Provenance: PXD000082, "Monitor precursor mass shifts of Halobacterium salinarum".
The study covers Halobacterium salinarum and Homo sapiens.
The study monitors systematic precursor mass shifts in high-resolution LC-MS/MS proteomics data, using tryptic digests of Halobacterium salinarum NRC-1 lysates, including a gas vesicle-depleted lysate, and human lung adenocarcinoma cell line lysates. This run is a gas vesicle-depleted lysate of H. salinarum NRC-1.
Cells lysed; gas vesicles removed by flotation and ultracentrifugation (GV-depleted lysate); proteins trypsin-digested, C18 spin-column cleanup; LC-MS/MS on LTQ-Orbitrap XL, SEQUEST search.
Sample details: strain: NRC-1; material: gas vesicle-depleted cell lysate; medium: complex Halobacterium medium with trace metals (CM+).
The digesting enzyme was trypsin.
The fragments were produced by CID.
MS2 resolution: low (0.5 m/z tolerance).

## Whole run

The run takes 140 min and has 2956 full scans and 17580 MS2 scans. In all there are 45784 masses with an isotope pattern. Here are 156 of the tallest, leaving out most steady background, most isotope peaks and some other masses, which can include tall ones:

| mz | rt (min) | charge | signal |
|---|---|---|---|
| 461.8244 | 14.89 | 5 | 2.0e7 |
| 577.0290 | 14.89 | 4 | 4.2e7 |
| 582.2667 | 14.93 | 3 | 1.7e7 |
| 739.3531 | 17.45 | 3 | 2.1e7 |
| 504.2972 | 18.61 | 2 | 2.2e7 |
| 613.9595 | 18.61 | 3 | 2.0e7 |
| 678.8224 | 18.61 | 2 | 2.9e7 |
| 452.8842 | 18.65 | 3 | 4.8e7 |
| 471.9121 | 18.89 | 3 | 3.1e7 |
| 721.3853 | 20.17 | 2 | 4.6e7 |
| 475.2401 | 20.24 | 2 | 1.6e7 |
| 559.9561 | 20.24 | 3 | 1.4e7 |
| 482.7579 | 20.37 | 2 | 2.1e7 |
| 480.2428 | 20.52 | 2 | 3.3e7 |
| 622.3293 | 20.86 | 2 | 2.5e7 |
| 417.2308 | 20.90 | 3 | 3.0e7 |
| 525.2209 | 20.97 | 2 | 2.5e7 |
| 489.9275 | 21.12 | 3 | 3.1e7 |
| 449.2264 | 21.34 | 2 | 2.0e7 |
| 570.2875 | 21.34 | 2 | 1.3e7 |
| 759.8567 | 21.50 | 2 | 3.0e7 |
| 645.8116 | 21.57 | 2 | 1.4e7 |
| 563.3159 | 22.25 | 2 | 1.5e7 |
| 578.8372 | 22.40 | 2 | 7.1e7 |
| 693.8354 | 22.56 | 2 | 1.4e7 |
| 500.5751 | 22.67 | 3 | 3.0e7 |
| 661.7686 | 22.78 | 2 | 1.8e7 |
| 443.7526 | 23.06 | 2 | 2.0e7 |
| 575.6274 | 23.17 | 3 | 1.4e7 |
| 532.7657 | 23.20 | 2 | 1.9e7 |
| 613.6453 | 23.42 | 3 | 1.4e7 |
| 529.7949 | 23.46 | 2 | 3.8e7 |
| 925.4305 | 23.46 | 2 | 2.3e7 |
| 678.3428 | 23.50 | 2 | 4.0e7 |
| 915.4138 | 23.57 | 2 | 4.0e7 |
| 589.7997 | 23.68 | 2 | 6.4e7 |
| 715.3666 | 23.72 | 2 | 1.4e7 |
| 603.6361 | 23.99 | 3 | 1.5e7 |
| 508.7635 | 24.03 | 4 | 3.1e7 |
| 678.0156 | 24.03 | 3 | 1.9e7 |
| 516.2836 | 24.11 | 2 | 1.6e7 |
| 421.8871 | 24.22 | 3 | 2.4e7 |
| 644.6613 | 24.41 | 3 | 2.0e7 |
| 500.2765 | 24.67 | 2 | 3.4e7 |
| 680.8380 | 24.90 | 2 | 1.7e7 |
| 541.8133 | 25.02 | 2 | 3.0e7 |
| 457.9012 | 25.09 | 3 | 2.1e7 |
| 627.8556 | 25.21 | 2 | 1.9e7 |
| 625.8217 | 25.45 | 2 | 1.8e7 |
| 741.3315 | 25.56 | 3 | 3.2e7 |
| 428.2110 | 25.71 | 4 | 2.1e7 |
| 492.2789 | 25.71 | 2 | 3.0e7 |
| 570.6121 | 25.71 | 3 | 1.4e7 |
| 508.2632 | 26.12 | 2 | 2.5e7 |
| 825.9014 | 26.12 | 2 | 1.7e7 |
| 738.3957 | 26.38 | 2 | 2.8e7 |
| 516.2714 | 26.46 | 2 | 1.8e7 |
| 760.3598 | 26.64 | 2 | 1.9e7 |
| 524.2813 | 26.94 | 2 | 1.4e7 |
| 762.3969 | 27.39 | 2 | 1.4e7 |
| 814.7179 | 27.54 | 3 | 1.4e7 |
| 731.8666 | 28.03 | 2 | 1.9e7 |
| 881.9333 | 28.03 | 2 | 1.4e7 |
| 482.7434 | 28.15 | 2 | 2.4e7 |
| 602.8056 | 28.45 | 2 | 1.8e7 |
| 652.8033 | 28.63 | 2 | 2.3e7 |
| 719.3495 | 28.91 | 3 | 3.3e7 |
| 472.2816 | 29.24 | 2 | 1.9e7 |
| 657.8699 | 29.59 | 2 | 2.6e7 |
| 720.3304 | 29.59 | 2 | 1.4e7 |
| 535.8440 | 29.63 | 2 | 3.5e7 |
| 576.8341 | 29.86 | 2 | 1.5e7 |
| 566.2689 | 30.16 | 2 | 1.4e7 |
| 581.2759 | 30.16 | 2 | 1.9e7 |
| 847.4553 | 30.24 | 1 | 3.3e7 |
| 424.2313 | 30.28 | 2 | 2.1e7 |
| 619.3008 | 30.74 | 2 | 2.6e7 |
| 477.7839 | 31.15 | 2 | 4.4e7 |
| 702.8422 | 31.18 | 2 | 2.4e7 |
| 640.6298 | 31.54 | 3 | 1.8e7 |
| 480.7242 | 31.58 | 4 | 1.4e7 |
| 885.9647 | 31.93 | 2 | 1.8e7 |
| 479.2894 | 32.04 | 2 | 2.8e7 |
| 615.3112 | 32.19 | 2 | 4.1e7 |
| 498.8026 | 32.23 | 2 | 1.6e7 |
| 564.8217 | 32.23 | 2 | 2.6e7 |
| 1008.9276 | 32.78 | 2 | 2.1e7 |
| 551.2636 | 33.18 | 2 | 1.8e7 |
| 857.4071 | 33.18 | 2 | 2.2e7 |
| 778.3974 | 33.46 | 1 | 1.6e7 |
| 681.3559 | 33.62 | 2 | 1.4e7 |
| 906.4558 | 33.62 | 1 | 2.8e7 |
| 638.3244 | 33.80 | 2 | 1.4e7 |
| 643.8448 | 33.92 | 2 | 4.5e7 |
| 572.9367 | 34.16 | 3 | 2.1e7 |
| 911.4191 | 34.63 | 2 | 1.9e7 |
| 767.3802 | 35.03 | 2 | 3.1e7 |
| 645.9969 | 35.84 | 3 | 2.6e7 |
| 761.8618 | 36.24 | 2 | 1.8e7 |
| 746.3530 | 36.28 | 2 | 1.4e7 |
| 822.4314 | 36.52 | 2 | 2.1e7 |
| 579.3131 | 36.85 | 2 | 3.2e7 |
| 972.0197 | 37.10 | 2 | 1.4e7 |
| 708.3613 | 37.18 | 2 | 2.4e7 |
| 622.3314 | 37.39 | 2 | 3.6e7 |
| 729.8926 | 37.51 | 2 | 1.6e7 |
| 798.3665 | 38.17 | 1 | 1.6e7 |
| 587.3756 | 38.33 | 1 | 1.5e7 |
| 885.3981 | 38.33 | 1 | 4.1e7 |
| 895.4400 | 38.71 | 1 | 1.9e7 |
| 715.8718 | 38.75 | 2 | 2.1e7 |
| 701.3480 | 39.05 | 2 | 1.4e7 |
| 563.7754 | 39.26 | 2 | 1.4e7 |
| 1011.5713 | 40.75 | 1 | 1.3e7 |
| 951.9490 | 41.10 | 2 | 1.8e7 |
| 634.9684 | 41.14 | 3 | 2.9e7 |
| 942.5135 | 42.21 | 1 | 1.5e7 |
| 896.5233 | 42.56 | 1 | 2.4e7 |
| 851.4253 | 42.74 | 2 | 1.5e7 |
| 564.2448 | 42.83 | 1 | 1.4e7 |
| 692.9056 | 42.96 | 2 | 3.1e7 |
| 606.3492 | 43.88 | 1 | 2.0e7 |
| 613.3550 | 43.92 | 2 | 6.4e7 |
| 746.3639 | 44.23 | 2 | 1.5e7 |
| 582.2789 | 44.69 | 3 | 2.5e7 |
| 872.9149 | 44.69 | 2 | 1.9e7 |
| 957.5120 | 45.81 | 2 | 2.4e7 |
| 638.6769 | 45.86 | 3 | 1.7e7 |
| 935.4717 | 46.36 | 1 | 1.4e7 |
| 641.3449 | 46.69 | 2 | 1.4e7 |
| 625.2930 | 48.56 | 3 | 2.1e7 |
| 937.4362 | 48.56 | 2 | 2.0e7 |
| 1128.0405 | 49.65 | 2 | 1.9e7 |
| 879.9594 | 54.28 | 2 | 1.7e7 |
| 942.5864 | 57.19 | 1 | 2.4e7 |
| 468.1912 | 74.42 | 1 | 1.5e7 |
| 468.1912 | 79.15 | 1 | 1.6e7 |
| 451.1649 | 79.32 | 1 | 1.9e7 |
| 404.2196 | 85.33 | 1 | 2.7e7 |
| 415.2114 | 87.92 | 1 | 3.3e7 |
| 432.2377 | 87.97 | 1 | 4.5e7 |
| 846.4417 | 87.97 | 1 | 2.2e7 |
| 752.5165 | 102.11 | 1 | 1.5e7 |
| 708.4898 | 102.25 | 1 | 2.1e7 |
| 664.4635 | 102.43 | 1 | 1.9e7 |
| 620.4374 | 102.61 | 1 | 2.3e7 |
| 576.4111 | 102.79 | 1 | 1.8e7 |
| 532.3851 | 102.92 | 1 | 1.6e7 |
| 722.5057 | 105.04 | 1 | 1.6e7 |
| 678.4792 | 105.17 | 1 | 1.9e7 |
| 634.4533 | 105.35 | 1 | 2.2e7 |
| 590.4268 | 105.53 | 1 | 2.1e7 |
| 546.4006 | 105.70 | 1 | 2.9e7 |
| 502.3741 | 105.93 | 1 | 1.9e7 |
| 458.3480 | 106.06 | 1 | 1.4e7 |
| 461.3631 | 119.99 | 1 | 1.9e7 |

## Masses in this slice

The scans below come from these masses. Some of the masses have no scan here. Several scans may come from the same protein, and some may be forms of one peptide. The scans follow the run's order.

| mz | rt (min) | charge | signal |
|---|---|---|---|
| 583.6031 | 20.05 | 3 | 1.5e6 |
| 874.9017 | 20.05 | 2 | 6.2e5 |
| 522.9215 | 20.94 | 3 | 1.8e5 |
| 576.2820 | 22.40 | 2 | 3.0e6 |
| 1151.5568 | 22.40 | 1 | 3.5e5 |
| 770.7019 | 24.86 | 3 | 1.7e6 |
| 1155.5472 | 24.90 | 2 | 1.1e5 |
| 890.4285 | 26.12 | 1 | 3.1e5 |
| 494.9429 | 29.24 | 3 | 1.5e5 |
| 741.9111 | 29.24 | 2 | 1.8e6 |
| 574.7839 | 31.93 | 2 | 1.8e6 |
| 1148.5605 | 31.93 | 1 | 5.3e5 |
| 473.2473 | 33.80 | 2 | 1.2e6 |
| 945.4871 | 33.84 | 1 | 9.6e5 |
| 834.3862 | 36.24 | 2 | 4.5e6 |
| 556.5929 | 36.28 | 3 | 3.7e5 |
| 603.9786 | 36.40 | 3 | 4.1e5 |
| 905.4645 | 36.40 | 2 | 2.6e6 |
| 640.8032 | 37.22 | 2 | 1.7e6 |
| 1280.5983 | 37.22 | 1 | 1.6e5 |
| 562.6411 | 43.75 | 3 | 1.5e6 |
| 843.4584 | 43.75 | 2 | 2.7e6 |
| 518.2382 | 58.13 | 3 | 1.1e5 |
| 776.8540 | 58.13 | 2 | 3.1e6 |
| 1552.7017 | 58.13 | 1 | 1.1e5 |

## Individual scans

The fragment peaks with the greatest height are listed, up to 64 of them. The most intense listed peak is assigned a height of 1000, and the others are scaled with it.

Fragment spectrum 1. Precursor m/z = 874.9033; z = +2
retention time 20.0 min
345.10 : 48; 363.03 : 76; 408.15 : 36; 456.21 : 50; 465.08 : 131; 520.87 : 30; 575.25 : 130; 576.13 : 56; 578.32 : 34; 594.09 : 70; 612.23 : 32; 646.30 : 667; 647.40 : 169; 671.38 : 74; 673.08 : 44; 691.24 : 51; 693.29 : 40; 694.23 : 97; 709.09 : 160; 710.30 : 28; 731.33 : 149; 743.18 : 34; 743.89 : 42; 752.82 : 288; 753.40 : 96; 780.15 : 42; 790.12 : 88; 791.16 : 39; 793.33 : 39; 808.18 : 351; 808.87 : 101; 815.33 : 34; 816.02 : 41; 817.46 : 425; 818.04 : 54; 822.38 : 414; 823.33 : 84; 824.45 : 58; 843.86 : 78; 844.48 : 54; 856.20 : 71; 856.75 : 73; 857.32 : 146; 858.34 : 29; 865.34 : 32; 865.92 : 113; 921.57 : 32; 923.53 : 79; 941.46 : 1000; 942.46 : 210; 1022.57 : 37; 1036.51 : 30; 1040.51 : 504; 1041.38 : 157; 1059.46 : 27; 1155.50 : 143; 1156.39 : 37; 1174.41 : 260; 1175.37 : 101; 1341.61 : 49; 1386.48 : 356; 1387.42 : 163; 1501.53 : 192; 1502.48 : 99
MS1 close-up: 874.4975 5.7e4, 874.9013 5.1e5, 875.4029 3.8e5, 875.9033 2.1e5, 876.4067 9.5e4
ID: DEYGEDVPLRPDDKT (0.99)
Protein: Gas vesicle protein C1 (gvpC1, P24574)
Marked peaks:
941.46  y8+
1040.51  y9+
817.46  y14++
1386.48  b12+
808.18  b7+
752.82  y13++
1174.41  b10+
942.46  y8+ 13C
1501.53  b13+
1387.42  b12+ 13C
709.09  b6+
1041.38  y9+ 13C
731.33  y6+
1155.50  y10+
465.08  b4+
575.25  y5+
865.92  prec-H2O++
1175.37  b10+ 13C
1502.48  b13+ 13C
694.23  b12++
790.12  b7-H2O+
923.53  y8-H2O+
363.03  y3+
671.38  y12++
594.09  b5+
844.48  y7+
691.24  b6-H2O+
1341.61  y12+
345.10  y3-H2O+
780.15  a7+
791.16  b7-H2O+ 13C
1022.57  y9-H2O+
408.15  b3+
578.32  y10++
520.87  y9++

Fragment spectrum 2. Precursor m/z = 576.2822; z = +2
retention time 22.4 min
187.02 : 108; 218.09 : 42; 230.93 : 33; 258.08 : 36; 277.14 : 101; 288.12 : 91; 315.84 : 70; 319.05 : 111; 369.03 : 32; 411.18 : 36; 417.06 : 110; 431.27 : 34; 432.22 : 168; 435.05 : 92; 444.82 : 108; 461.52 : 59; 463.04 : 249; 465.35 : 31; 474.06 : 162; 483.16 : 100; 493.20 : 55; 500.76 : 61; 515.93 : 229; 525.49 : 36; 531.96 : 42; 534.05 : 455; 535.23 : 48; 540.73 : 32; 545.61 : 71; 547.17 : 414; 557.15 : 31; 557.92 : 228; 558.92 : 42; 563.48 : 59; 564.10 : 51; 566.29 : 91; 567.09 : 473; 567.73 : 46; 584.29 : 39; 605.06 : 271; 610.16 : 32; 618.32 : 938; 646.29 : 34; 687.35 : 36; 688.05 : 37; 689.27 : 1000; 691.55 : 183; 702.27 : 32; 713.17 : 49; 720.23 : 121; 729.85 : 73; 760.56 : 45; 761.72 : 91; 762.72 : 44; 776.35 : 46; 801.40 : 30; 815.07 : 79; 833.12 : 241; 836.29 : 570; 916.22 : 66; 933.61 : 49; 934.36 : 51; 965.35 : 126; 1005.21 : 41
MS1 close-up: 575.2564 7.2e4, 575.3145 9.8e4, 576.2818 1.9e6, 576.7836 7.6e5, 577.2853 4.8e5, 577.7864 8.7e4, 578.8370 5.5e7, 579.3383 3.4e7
ID: ADEFAADITAK (0.99)
Protein: Gas vesicle protein C1 (gvpC1, P24574)
Marked peaks:
689.27  y7+
618.32  y6+
836.29  y8+
567.09  prec-H2O++
534.05  b5+
547.17  y5+
605.06  b6+
463.04  b4+
833.12  b8+
432.22  y4+
965.35  y9+
720.23  b7+
319.05  y3+
187.02  b2+
483.16  y9++
435.05  a4+
288.12  a3+
315.84  b3+
916.22  b9-H2O+
934.36  b9+
535.23  b5+ 13C
218.09  y2+
1005.21  b10+
540.73  y10++

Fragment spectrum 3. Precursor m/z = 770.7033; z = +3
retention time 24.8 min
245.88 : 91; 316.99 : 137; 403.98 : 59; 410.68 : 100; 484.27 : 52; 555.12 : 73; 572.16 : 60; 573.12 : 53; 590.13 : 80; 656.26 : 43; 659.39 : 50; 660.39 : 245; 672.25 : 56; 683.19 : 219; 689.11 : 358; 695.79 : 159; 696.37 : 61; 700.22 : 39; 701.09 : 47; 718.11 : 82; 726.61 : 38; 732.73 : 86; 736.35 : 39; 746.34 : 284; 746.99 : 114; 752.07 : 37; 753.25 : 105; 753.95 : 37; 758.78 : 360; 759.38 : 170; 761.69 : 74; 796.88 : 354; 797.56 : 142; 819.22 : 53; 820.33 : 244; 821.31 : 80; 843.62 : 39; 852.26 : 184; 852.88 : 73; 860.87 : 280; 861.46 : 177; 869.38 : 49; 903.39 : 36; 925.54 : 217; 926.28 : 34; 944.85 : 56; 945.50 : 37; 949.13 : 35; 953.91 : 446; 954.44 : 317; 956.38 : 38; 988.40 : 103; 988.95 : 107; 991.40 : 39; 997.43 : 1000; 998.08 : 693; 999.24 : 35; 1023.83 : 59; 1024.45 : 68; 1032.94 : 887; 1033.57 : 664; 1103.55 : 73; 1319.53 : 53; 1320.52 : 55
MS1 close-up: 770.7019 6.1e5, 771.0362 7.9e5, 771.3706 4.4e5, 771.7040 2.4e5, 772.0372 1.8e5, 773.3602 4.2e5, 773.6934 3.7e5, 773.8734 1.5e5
ID: NMASGEQTTAPIAAFPGAHDAPR (0.99)
Protein: Histidine--tRNA ligase (hisS, Q9HNP5)
Marked peaks:
997.43  y20++
1032.94  y21++
953.91  y19++
689.11  y21+++
796.88  y16++
746.34  y15++ or b15++
860.87  y17++
660.39  y13++
820.33  y8+
925.54  y18++
695.79  y14++
316.99  b3+
988.40  y20-H2O++
245.88  b2+
732.73  y22+++
718.11  b7+
821.31  y8+ 13C
590.13  b6+
572.16  b6-H2O+
403.98  b4+
672.25  b14++
1319.53  y13+
819.22  b8+
484.27  y9++
991.40  b10+
700.22  b7-H2O+
903.39  b9-NH3+

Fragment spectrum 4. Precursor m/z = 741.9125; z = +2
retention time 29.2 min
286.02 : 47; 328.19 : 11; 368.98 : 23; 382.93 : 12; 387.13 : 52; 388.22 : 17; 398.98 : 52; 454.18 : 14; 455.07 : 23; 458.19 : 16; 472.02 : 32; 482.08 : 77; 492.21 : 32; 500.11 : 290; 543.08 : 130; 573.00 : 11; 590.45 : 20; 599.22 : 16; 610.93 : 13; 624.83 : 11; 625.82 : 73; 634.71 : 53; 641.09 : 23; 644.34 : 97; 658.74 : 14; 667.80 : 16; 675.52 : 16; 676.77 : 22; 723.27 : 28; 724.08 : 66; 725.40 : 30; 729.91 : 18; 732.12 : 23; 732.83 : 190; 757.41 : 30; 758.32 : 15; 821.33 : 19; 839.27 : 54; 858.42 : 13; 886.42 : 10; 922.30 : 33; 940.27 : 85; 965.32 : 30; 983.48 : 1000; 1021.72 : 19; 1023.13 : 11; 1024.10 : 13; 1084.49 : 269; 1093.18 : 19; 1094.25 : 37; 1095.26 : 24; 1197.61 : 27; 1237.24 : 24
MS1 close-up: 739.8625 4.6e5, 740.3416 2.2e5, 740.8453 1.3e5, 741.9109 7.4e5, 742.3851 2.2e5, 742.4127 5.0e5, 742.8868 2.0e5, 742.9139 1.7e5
ID: DVALTPELTPTVAR (0.99)
Protein: Histidine--tRNA ligase (hisS, Q9HNP5)
Marked peaks:
983.48  y9+
500.11  b5+
1084.49  y10+
732.83  prec-H2O++
543.08  y5+
644.34  y6+
940.27  b9+
482.08  b5-H2O+
839.27  b8+
634.71  y12++
398.98  b4+
286.02  b3+
922.30  b9-H2O+
472.02  a5+
492.21  y9++
965.32  y9-H2O+
757.41  y7+
1197.61  y11+
758.32  y7+ 13C

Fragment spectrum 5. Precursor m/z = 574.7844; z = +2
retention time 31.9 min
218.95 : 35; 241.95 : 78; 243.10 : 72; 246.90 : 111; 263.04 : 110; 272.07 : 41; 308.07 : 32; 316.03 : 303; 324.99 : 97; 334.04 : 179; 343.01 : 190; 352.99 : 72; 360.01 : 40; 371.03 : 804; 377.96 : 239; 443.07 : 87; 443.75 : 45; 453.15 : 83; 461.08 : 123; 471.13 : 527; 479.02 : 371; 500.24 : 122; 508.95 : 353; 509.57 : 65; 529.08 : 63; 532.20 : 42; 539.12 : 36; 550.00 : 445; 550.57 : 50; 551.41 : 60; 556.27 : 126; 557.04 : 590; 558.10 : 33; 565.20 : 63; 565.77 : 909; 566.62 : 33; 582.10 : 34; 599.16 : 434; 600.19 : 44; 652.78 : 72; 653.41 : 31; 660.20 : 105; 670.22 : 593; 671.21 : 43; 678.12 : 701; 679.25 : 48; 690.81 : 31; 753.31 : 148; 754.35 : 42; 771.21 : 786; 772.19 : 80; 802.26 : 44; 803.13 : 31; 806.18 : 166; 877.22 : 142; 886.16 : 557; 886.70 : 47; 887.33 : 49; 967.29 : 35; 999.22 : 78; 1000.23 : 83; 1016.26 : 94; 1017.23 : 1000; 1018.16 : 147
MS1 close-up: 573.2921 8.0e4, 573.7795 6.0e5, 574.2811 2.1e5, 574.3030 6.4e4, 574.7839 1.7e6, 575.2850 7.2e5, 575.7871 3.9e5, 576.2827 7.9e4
ID: GLTAQQATDML (0.99)
Protein: SufB domain protein (sufB2, Q9HRV5)
Marked peaks:
1017.23  b10+
565.77  prec-H2O++
771.21  b8+
678.12  y6+
670.22  b7+
886.16  b9+
471.13  b5+
550.00  y5+
599.16  b6+
479.02  y4+
377.96  y3+
343.01  b4+
806.18  y7+
1018.16  b10+ 13C
877.22  y8+
461.08  y4-H2O+
263.04  y2+
660.20  y6-H2O+
324.99  b4-H2O+
443.07  a5+
453.15  b5-H2O+
1000.23  b10-NH3+
772.19  b8+ 13C
999.22  b10-H2O+
679.25  y6+ 13C
600.19  b6+ 13C
671.21  b7+ 13C
272.07  b3+
360.01  y3-H2O+
582.10  b6-NH3+

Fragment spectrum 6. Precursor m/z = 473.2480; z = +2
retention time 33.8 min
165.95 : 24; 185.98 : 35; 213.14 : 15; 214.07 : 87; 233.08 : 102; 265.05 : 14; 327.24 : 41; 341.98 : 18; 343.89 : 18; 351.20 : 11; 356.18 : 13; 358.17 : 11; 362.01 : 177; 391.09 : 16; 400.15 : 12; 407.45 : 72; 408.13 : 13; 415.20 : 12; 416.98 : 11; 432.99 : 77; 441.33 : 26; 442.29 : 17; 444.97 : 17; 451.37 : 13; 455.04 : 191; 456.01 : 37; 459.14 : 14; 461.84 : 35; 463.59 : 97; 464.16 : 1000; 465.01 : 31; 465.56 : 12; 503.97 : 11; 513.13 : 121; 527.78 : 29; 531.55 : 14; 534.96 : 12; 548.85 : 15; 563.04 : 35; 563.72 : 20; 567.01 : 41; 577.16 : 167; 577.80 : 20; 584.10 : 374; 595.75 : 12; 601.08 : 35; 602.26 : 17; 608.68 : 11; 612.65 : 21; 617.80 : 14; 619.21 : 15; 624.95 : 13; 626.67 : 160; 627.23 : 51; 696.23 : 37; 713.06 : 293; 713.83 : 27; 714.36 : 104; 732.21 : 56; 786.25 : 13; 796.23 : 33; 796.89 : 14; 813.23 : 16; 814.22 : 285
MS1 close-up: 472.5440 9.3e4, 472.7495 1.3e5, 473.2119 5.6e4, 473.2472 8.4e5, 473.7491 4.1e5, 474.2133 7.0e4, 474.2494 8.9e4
ID: NVLDAAETL (0.99)
Protein: Histidine--tRNA ligase (hisS, Q9HNP5)
Marked peaks:
464.16  prec-H2O++
584.10  b6+
713.06  b7+
814.22  b8+
362.01  y3+
513.13  b5+
714.36  y7-H2O+
233.08  y2+
214.07  b2+
432.99  y4+
732.21  y7+
327.24  b3+
567.01  b6-NH3+
696.23  b7-NH3+
185.98  a2+
601.08  y6-H2O+
796.23  b8-H2O+
602.26  y6-H2O+ 13C

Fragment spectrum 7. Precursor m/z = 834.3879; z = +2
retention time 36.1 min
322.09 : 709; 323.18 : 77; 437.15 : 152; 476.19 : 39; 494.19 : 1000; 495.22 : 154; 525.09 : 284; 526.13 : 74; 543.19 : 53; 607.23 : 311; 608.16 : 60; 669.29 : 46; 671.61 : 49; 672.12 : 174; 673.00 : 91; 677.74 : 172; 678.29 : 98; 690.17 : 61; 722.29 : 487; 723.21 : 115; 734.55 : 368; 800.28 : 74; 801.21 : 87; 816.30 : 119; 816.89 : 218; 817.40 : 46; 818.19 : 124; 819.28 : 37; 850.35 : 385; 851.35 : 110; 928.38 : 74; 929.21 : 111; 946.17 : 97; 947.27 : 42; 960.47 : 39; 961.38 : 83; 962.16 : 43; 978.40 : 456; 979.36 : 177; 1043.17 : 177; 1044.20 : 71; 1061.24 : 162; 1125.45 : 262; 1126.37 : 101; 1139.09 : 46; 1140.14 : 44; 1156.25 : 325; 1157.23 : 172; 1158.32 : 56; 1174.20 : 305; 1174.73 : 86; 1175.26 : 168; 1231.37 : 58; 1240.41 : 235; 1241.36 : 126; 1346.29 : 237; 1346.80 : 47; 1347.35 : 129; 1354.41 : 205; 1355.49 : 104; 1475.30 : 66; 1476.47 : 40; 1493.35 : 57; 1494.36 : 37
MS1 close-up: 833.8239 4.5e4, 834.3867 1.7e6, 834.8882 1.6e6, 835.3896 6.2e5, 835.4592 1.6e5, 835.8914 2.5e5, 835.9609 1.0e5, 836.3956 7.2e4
ID: EAINDFQQDIGDFR (0.99)
Protein: Gas vesicle protein C1 (gvpC1, P24574)
Marked peaks:
494.19  y4+
322.09  y2+
722.29  y6+
978.40  y8+
850.35  y7+
734.55  y12++
607.23  y5+
525.09  b5-H2O+
1125.45  y9+
1240.41  y10+
1354.41  y11+
979.36  y8+ 13C
672.12  b6-H2O+
677.74  y11++
1061.24  b9+
495.22  y4+ 13C
437.15  y3+
1241.36  y10+ 13C
818.19  b7+
723.21  y6+ 13C
851.35  y7+ 13C
1355.49  y11+ 13C
1126.37  y9+ 13C
673.00  b6-H2O+ 13C
801.21  b7-NH3+
961.38  y8-NH3+
800.28  b7-H2O+
928.38  b8-H2O+
690.17  b6+
608.16  y5+ 13C
1231.37  b11+
543.19  b5+
960.47  y8-H2O+
476.19  y4-H2O+
819.28  b7+ 13C

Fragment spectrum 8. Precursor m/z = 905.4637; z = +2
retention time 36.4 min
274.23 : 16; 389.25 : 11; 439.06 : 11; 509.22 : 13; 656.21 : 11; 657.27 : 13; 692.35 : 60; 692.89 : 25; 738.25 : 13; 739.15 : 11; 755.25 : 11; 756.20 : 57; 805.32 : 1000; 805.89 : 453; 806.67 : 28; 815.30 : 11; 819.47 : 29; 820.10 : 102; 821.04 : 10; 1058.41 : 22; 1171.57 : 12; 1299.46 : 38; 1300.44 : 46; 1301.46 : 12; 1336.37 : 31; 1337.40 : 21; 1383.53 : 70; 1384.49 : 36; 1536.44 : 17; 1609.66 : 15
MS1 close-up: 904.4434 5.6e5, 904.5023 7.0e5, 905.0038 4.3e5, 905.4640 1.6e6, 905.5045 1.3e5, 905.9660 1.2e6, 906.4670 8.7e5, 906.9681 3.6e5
ID: TVPEPDLGADDVLVDVR (0.90)
Protein: Alcohol dehydrogenase (adh4, Q9HP38)
Marked peaks:
805.32  y15++
1383.53  y13+
692.35  y13++
1384.49  y13+ 13C
1058.41  y10+
815.30  y7+

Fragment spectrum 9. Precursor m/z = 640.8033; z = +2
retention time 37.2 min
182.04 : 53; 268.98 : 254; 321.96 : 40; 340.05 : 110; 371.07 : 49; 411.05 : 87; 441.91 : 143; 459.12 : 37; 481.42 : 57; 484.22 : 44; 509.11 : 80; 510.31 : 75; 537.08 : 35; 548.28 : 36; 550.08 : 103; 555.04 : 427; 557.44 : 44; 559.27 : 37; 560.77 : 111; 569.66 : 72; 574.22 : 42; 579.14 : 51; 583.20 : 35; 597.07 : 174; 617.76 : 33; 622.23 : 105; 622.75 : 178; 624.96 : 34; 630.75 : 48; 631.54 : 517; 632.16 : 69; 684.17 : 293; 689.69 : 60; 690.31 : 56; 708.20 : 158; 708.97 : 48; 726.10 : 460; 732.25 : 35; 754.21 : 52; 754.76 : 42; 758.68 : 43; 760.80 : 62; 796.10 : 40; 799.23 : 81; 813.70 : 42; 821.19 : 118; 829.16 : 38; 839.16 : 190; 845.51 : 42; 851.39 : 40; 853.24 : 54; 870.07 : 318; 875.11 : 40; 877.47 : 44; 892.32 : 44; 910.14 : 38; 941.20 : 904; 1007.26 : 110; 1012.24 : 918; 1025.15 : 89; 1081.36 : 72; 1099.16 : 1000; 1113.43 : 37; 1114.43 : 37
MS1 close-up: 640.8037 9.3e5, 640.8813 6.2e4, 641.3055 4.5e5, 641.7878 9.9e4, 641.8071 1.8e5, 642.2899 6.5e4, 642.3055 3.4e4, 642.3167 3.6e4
ID: AAIDAIEDAAASY (0.99)
Protein: Histidine--tRNA ligase (hisS, Q9HNP5)
Marked peaks:
1099.16  b12+
1012.24  b11+
941.20  b10+
631.54  prec-H2O++
726.10  y7+
555.04  b6+
870.07  b9+
684.17  b7+
268.98  y2+
839.16  y8+
597.07  y6+
708.20  y7-H2O+
441.91  b5+
821.19  y8-H2O+
1007.26  y10-H2O+
340.05  y3+
1025.15  y10+
411.05  y4+
799.23  b8+
1081.36  b12-H2O+
182.04  y1+
579.14  y6-H2O+
371.07  b4+
892.32  y9-H2O+
321.96  y3-H2O+
910.14  y9+
537.08  b6-H2O+

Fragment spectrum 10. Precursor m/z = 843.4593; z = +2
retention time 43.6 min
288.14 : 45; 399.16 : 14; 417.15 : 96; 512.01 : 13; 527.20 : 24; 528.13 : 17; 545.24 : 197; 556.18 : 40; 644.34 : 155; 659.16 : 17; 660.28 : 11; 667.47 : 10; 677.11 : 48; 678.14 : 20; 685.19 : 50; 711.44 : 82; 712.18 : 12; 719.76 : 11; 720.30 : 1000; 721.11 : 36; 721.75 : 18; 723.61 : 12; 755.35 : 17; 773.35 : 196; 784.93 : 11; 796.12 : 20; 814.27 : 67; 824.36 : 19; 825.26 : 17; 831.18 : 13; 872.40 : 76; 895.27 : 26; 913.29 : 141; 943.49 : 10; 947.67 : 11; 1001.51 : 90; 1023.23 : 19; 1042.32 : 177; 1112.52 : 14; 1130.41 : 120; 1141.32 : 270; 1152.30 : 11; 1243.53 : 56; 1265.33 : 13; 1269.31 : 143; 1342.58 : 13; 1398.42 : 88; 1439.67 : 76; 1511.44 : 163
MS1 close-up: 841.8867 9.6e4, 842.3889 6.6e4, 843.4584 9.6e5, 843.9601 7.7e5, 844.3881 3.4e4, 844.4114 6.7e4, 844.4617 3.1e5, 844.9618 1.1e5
ID: FVPVLEEVEVQELR (0.99)
Protein: SufB domain protein (sufB2, Q9HRV5)
Marked peaks:
720.30  y12++
1141.32  b10+
545.24  y4+
773.35  y6+
1042.32  b9+
1511.44  b13+
644.34  y5+
1269.31  b11+
913.29  b8+
1130.41  y9+
417.15  y3+
1001.51  y8+
1398.42  b12+
711.44  y12-H2O++
872.40  y7+
1439.67  y12+
814.27  b7+
1243.53  y10+
685.19  b6+
288.14  y2+
556.18  b5+
895.27  b8-H2O+
527.20  y4-H2O+

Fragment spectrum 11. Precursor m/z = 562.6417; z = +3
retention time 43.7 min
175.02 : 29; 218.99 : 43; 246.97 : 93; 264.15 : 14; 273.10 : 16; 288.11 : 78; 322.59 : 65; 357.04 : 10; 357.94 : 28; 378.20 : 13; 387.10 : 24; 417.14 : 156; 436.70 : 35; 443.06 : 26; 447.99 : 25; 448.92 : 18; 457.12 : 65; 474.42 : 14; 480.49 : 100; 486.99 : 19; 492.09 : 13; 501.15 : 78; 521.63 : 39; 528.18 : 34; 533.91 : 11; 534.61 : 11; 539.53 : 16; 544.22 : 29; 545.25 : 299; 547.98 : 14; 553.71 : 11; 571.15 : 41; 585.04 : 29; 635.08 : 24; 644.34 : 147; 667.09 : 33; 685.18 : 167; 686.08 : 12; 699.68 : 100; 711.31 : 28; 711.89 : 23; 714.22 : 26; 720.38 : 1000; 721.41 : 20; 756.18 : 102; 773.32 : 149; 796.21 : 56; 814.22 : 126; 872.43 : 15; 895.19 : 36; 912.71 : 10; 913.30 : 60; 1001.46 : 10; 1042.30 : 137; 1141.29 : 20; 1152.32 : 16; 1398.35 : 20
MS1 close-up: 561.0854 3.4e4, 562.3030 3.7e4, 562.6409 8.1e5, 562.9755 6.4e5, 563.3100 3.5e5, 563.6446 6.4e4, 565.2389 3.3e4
Same neutral mass as scan 10, at another charge and at about the same time. The peaks in common include scan 10's y2+, y3+, y4+, y5+, y6+, y7+, y8+ and y12++.
ID: FVPVLEEVEVQELR (0.99)
Protein: SufB domain protein (sufB2, Q9HRV5)
Marked peaks:
720.38  y12++
545.25  y4+
685.18  b6+
417.14  y3+
773.32  y6+
644.34  y5+
1042.30  b9+
814.22  b7+
756.18  b13++ or y6-NH3+
699.68  b12++
246.97  b2+
501.15  y8++
288.11  y2+
457.12  b8++
322.59  y5++
913.30  b8+
796.21  b7-H2O+
218.99  a2+
571.15  b10++
521.63  b9++
436.70  y7++
175.02  y1+
711.31  y12-H2O++
443.06  b4+
387.10  y6++
635.08  b11++
1141.29  b10+
872.43  y7+
686.08  b6+ 13C
1001.46  y8+

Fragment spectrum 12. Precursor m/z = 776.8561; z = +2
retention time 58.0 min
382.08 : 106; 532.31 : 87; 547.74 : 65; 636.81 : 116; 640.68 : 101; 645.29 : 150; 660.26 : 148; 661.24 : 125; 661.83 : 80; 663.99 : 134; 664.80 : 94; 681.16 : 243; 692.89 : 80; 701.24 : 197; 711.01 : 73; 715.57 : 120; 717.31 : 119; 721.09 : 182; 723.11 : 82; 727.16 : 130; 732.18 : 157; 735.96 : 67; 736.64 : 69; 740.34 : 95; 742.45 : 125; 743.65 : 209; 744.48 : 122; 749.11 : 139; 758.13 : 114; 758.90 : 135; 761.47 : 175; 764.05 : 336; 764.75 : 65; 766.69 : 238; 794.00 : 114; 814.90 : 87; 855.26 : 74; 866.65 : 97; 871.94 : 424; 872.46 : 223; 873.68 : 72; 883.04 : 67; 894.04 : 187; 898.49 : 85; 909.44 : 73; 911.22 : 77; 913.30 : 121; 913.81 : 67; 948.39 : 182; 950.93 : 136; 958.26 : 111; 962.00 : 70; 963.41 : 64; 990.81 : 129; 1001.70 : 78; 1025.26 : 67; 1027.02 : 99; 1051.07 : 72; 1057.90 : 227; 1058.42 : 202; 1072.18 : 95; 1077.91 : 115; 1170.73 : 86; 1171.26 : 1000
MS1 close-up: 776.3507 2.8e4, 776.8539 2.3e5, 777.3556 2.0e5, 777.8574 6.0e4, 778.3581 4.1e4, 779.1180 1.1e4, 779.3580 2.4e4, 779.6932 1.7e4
ID: not identified

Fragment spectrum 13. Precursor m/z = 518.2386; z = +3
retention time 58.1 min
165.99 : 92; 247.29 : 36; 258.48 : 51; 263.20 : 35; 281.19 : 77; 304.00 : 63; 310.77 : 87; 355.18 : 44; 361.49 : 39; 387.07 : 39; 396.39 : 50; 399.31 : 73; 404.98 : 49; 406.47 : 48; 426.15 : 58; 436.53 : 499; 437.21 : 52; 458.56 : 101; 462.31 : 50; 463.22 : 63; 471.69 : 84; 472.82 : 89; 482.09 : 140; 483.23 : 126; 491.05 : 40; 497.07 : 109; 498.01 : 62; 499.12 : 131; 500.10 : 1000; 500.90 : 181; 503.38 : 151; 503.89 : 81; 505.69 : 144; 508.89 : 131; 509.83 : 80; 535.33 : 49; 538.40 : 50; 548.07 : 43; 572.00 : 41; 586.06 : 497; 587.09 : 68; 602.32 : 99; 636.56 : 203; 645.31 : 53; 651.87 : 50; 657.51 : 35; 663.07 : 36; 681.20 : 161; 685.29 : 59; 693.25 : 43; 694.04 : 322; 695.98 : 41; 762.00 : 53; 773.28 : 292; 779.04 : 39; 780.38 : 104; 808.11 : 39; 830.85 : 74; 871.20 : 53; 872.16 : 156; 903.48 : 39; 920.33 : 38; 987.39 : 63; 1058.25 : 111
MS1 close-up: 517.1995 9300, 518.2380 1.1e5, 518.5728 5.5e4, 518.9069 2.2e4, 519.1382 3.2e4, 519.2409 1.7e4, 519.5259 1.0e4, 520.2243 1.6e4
ID: QDDVSDLVDAITDF (0.90)
Protein: Gas vesicle protein C1 (gvpC1, P24574)
Marked peaks:
436.53  b8++
586.06  b11++
694.04  b13++
773.28  b7+
636.56  b12++
681.20  y6+
872.16  b8+
1058.25  b10+
780.38  y7+
165.99  y1+
281.19  y2+
987.39  b9+
387.07  b7++

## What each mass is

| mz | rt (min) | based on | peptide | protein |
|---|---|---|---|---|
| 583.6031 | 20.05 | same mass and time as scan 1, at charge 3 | DEYGEDVPLRPDDKT | gvpC1 |
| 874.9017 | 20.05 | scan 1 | DEYGEDVPLRPDDKT | gvpC1 |
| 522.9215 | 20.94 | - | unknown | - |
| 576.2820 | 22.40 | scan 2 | ADEFAADITAK | gvpC1 |
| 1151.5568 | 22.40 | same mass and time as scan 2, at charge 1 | ADEFAADITAK | gvpC1 |
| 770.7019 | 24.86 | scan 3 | NMASGEQTTAPIAAFPGAHDAPR | hisS |
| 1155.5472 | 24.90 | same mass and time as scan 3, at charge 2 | NMASGEQTTAPIAAFPGAHDAPR | hisS |
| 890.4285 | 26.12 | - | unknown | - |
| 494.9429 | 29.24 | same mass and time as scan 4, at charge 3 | DVALTPELTPTVAR | hisS |
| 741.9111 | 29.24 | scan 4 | DVALTPELTPTVAR | hisS |
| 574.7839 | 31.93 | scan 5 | GLTAQQATDML | sufB2 |
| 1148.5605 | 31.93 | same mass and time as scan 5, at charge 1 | GLTAQQATDML | sufB2 |
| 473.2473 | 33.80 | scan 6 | NVLDAAETL | hisS |
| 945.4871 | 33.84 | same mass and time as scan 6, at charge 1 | NVLDAAETL | hisS |
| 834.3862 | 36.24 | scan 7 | EAINDFQQDIGDFR | gvpC1 |
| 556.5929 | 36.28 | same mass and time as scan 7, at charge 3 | EAINDFQQDIGDFR | gvpC1 |
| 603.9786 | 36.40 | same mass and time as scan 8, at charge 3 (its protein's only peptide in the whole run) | TVPEPDLGADDVLVDVR | adh4 (rests on one peptide) |
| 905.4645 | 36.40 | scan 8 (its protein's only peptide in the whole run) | TVPEPDLGADDVLVDVR | adh4 (rests on one peptide) |
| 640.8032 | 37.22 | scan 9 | AAIDAIEDAAASY | hisS |
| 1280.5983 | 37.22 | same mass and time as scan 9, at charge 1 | AAIDAIEDAAASY | hisS |
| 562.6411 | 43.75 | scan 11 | FVPVLEEVEVQELR | sufB2 |
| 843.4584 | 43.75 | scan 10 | FVPVLEEVEVQELR | sufB2 |
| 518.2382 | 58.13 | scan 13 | QDDVSDLVDAITDF | gvpC1 |
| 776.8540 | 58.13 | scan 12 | unknown | - |
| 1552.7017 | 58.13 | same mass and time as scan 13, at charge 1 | QDDVSDLVDAITDF | gvpC1 |

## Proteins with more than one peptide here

- Scans 1, 2, 7 and 13: 4 peptides of Gas vesicle protein C1 (gvpC1, P24574). These scans cover residues 28-52, 220-233 and 368-382 of its 382 residues.
- Scans 3, 4, 6 and 9: 4 peptides of Histidine--tRNA ligase (hisS, Q9HNP5). These scans cover residues 21-33, 71-84, 244-252 and 405-427 of its 432 residues.
- Scans 5, 10 and 11: 2 peptides of SufB domain protein (sufB2, Q9HRV5). These scans cover residues 364-374 and 379-392 of its 404 residues.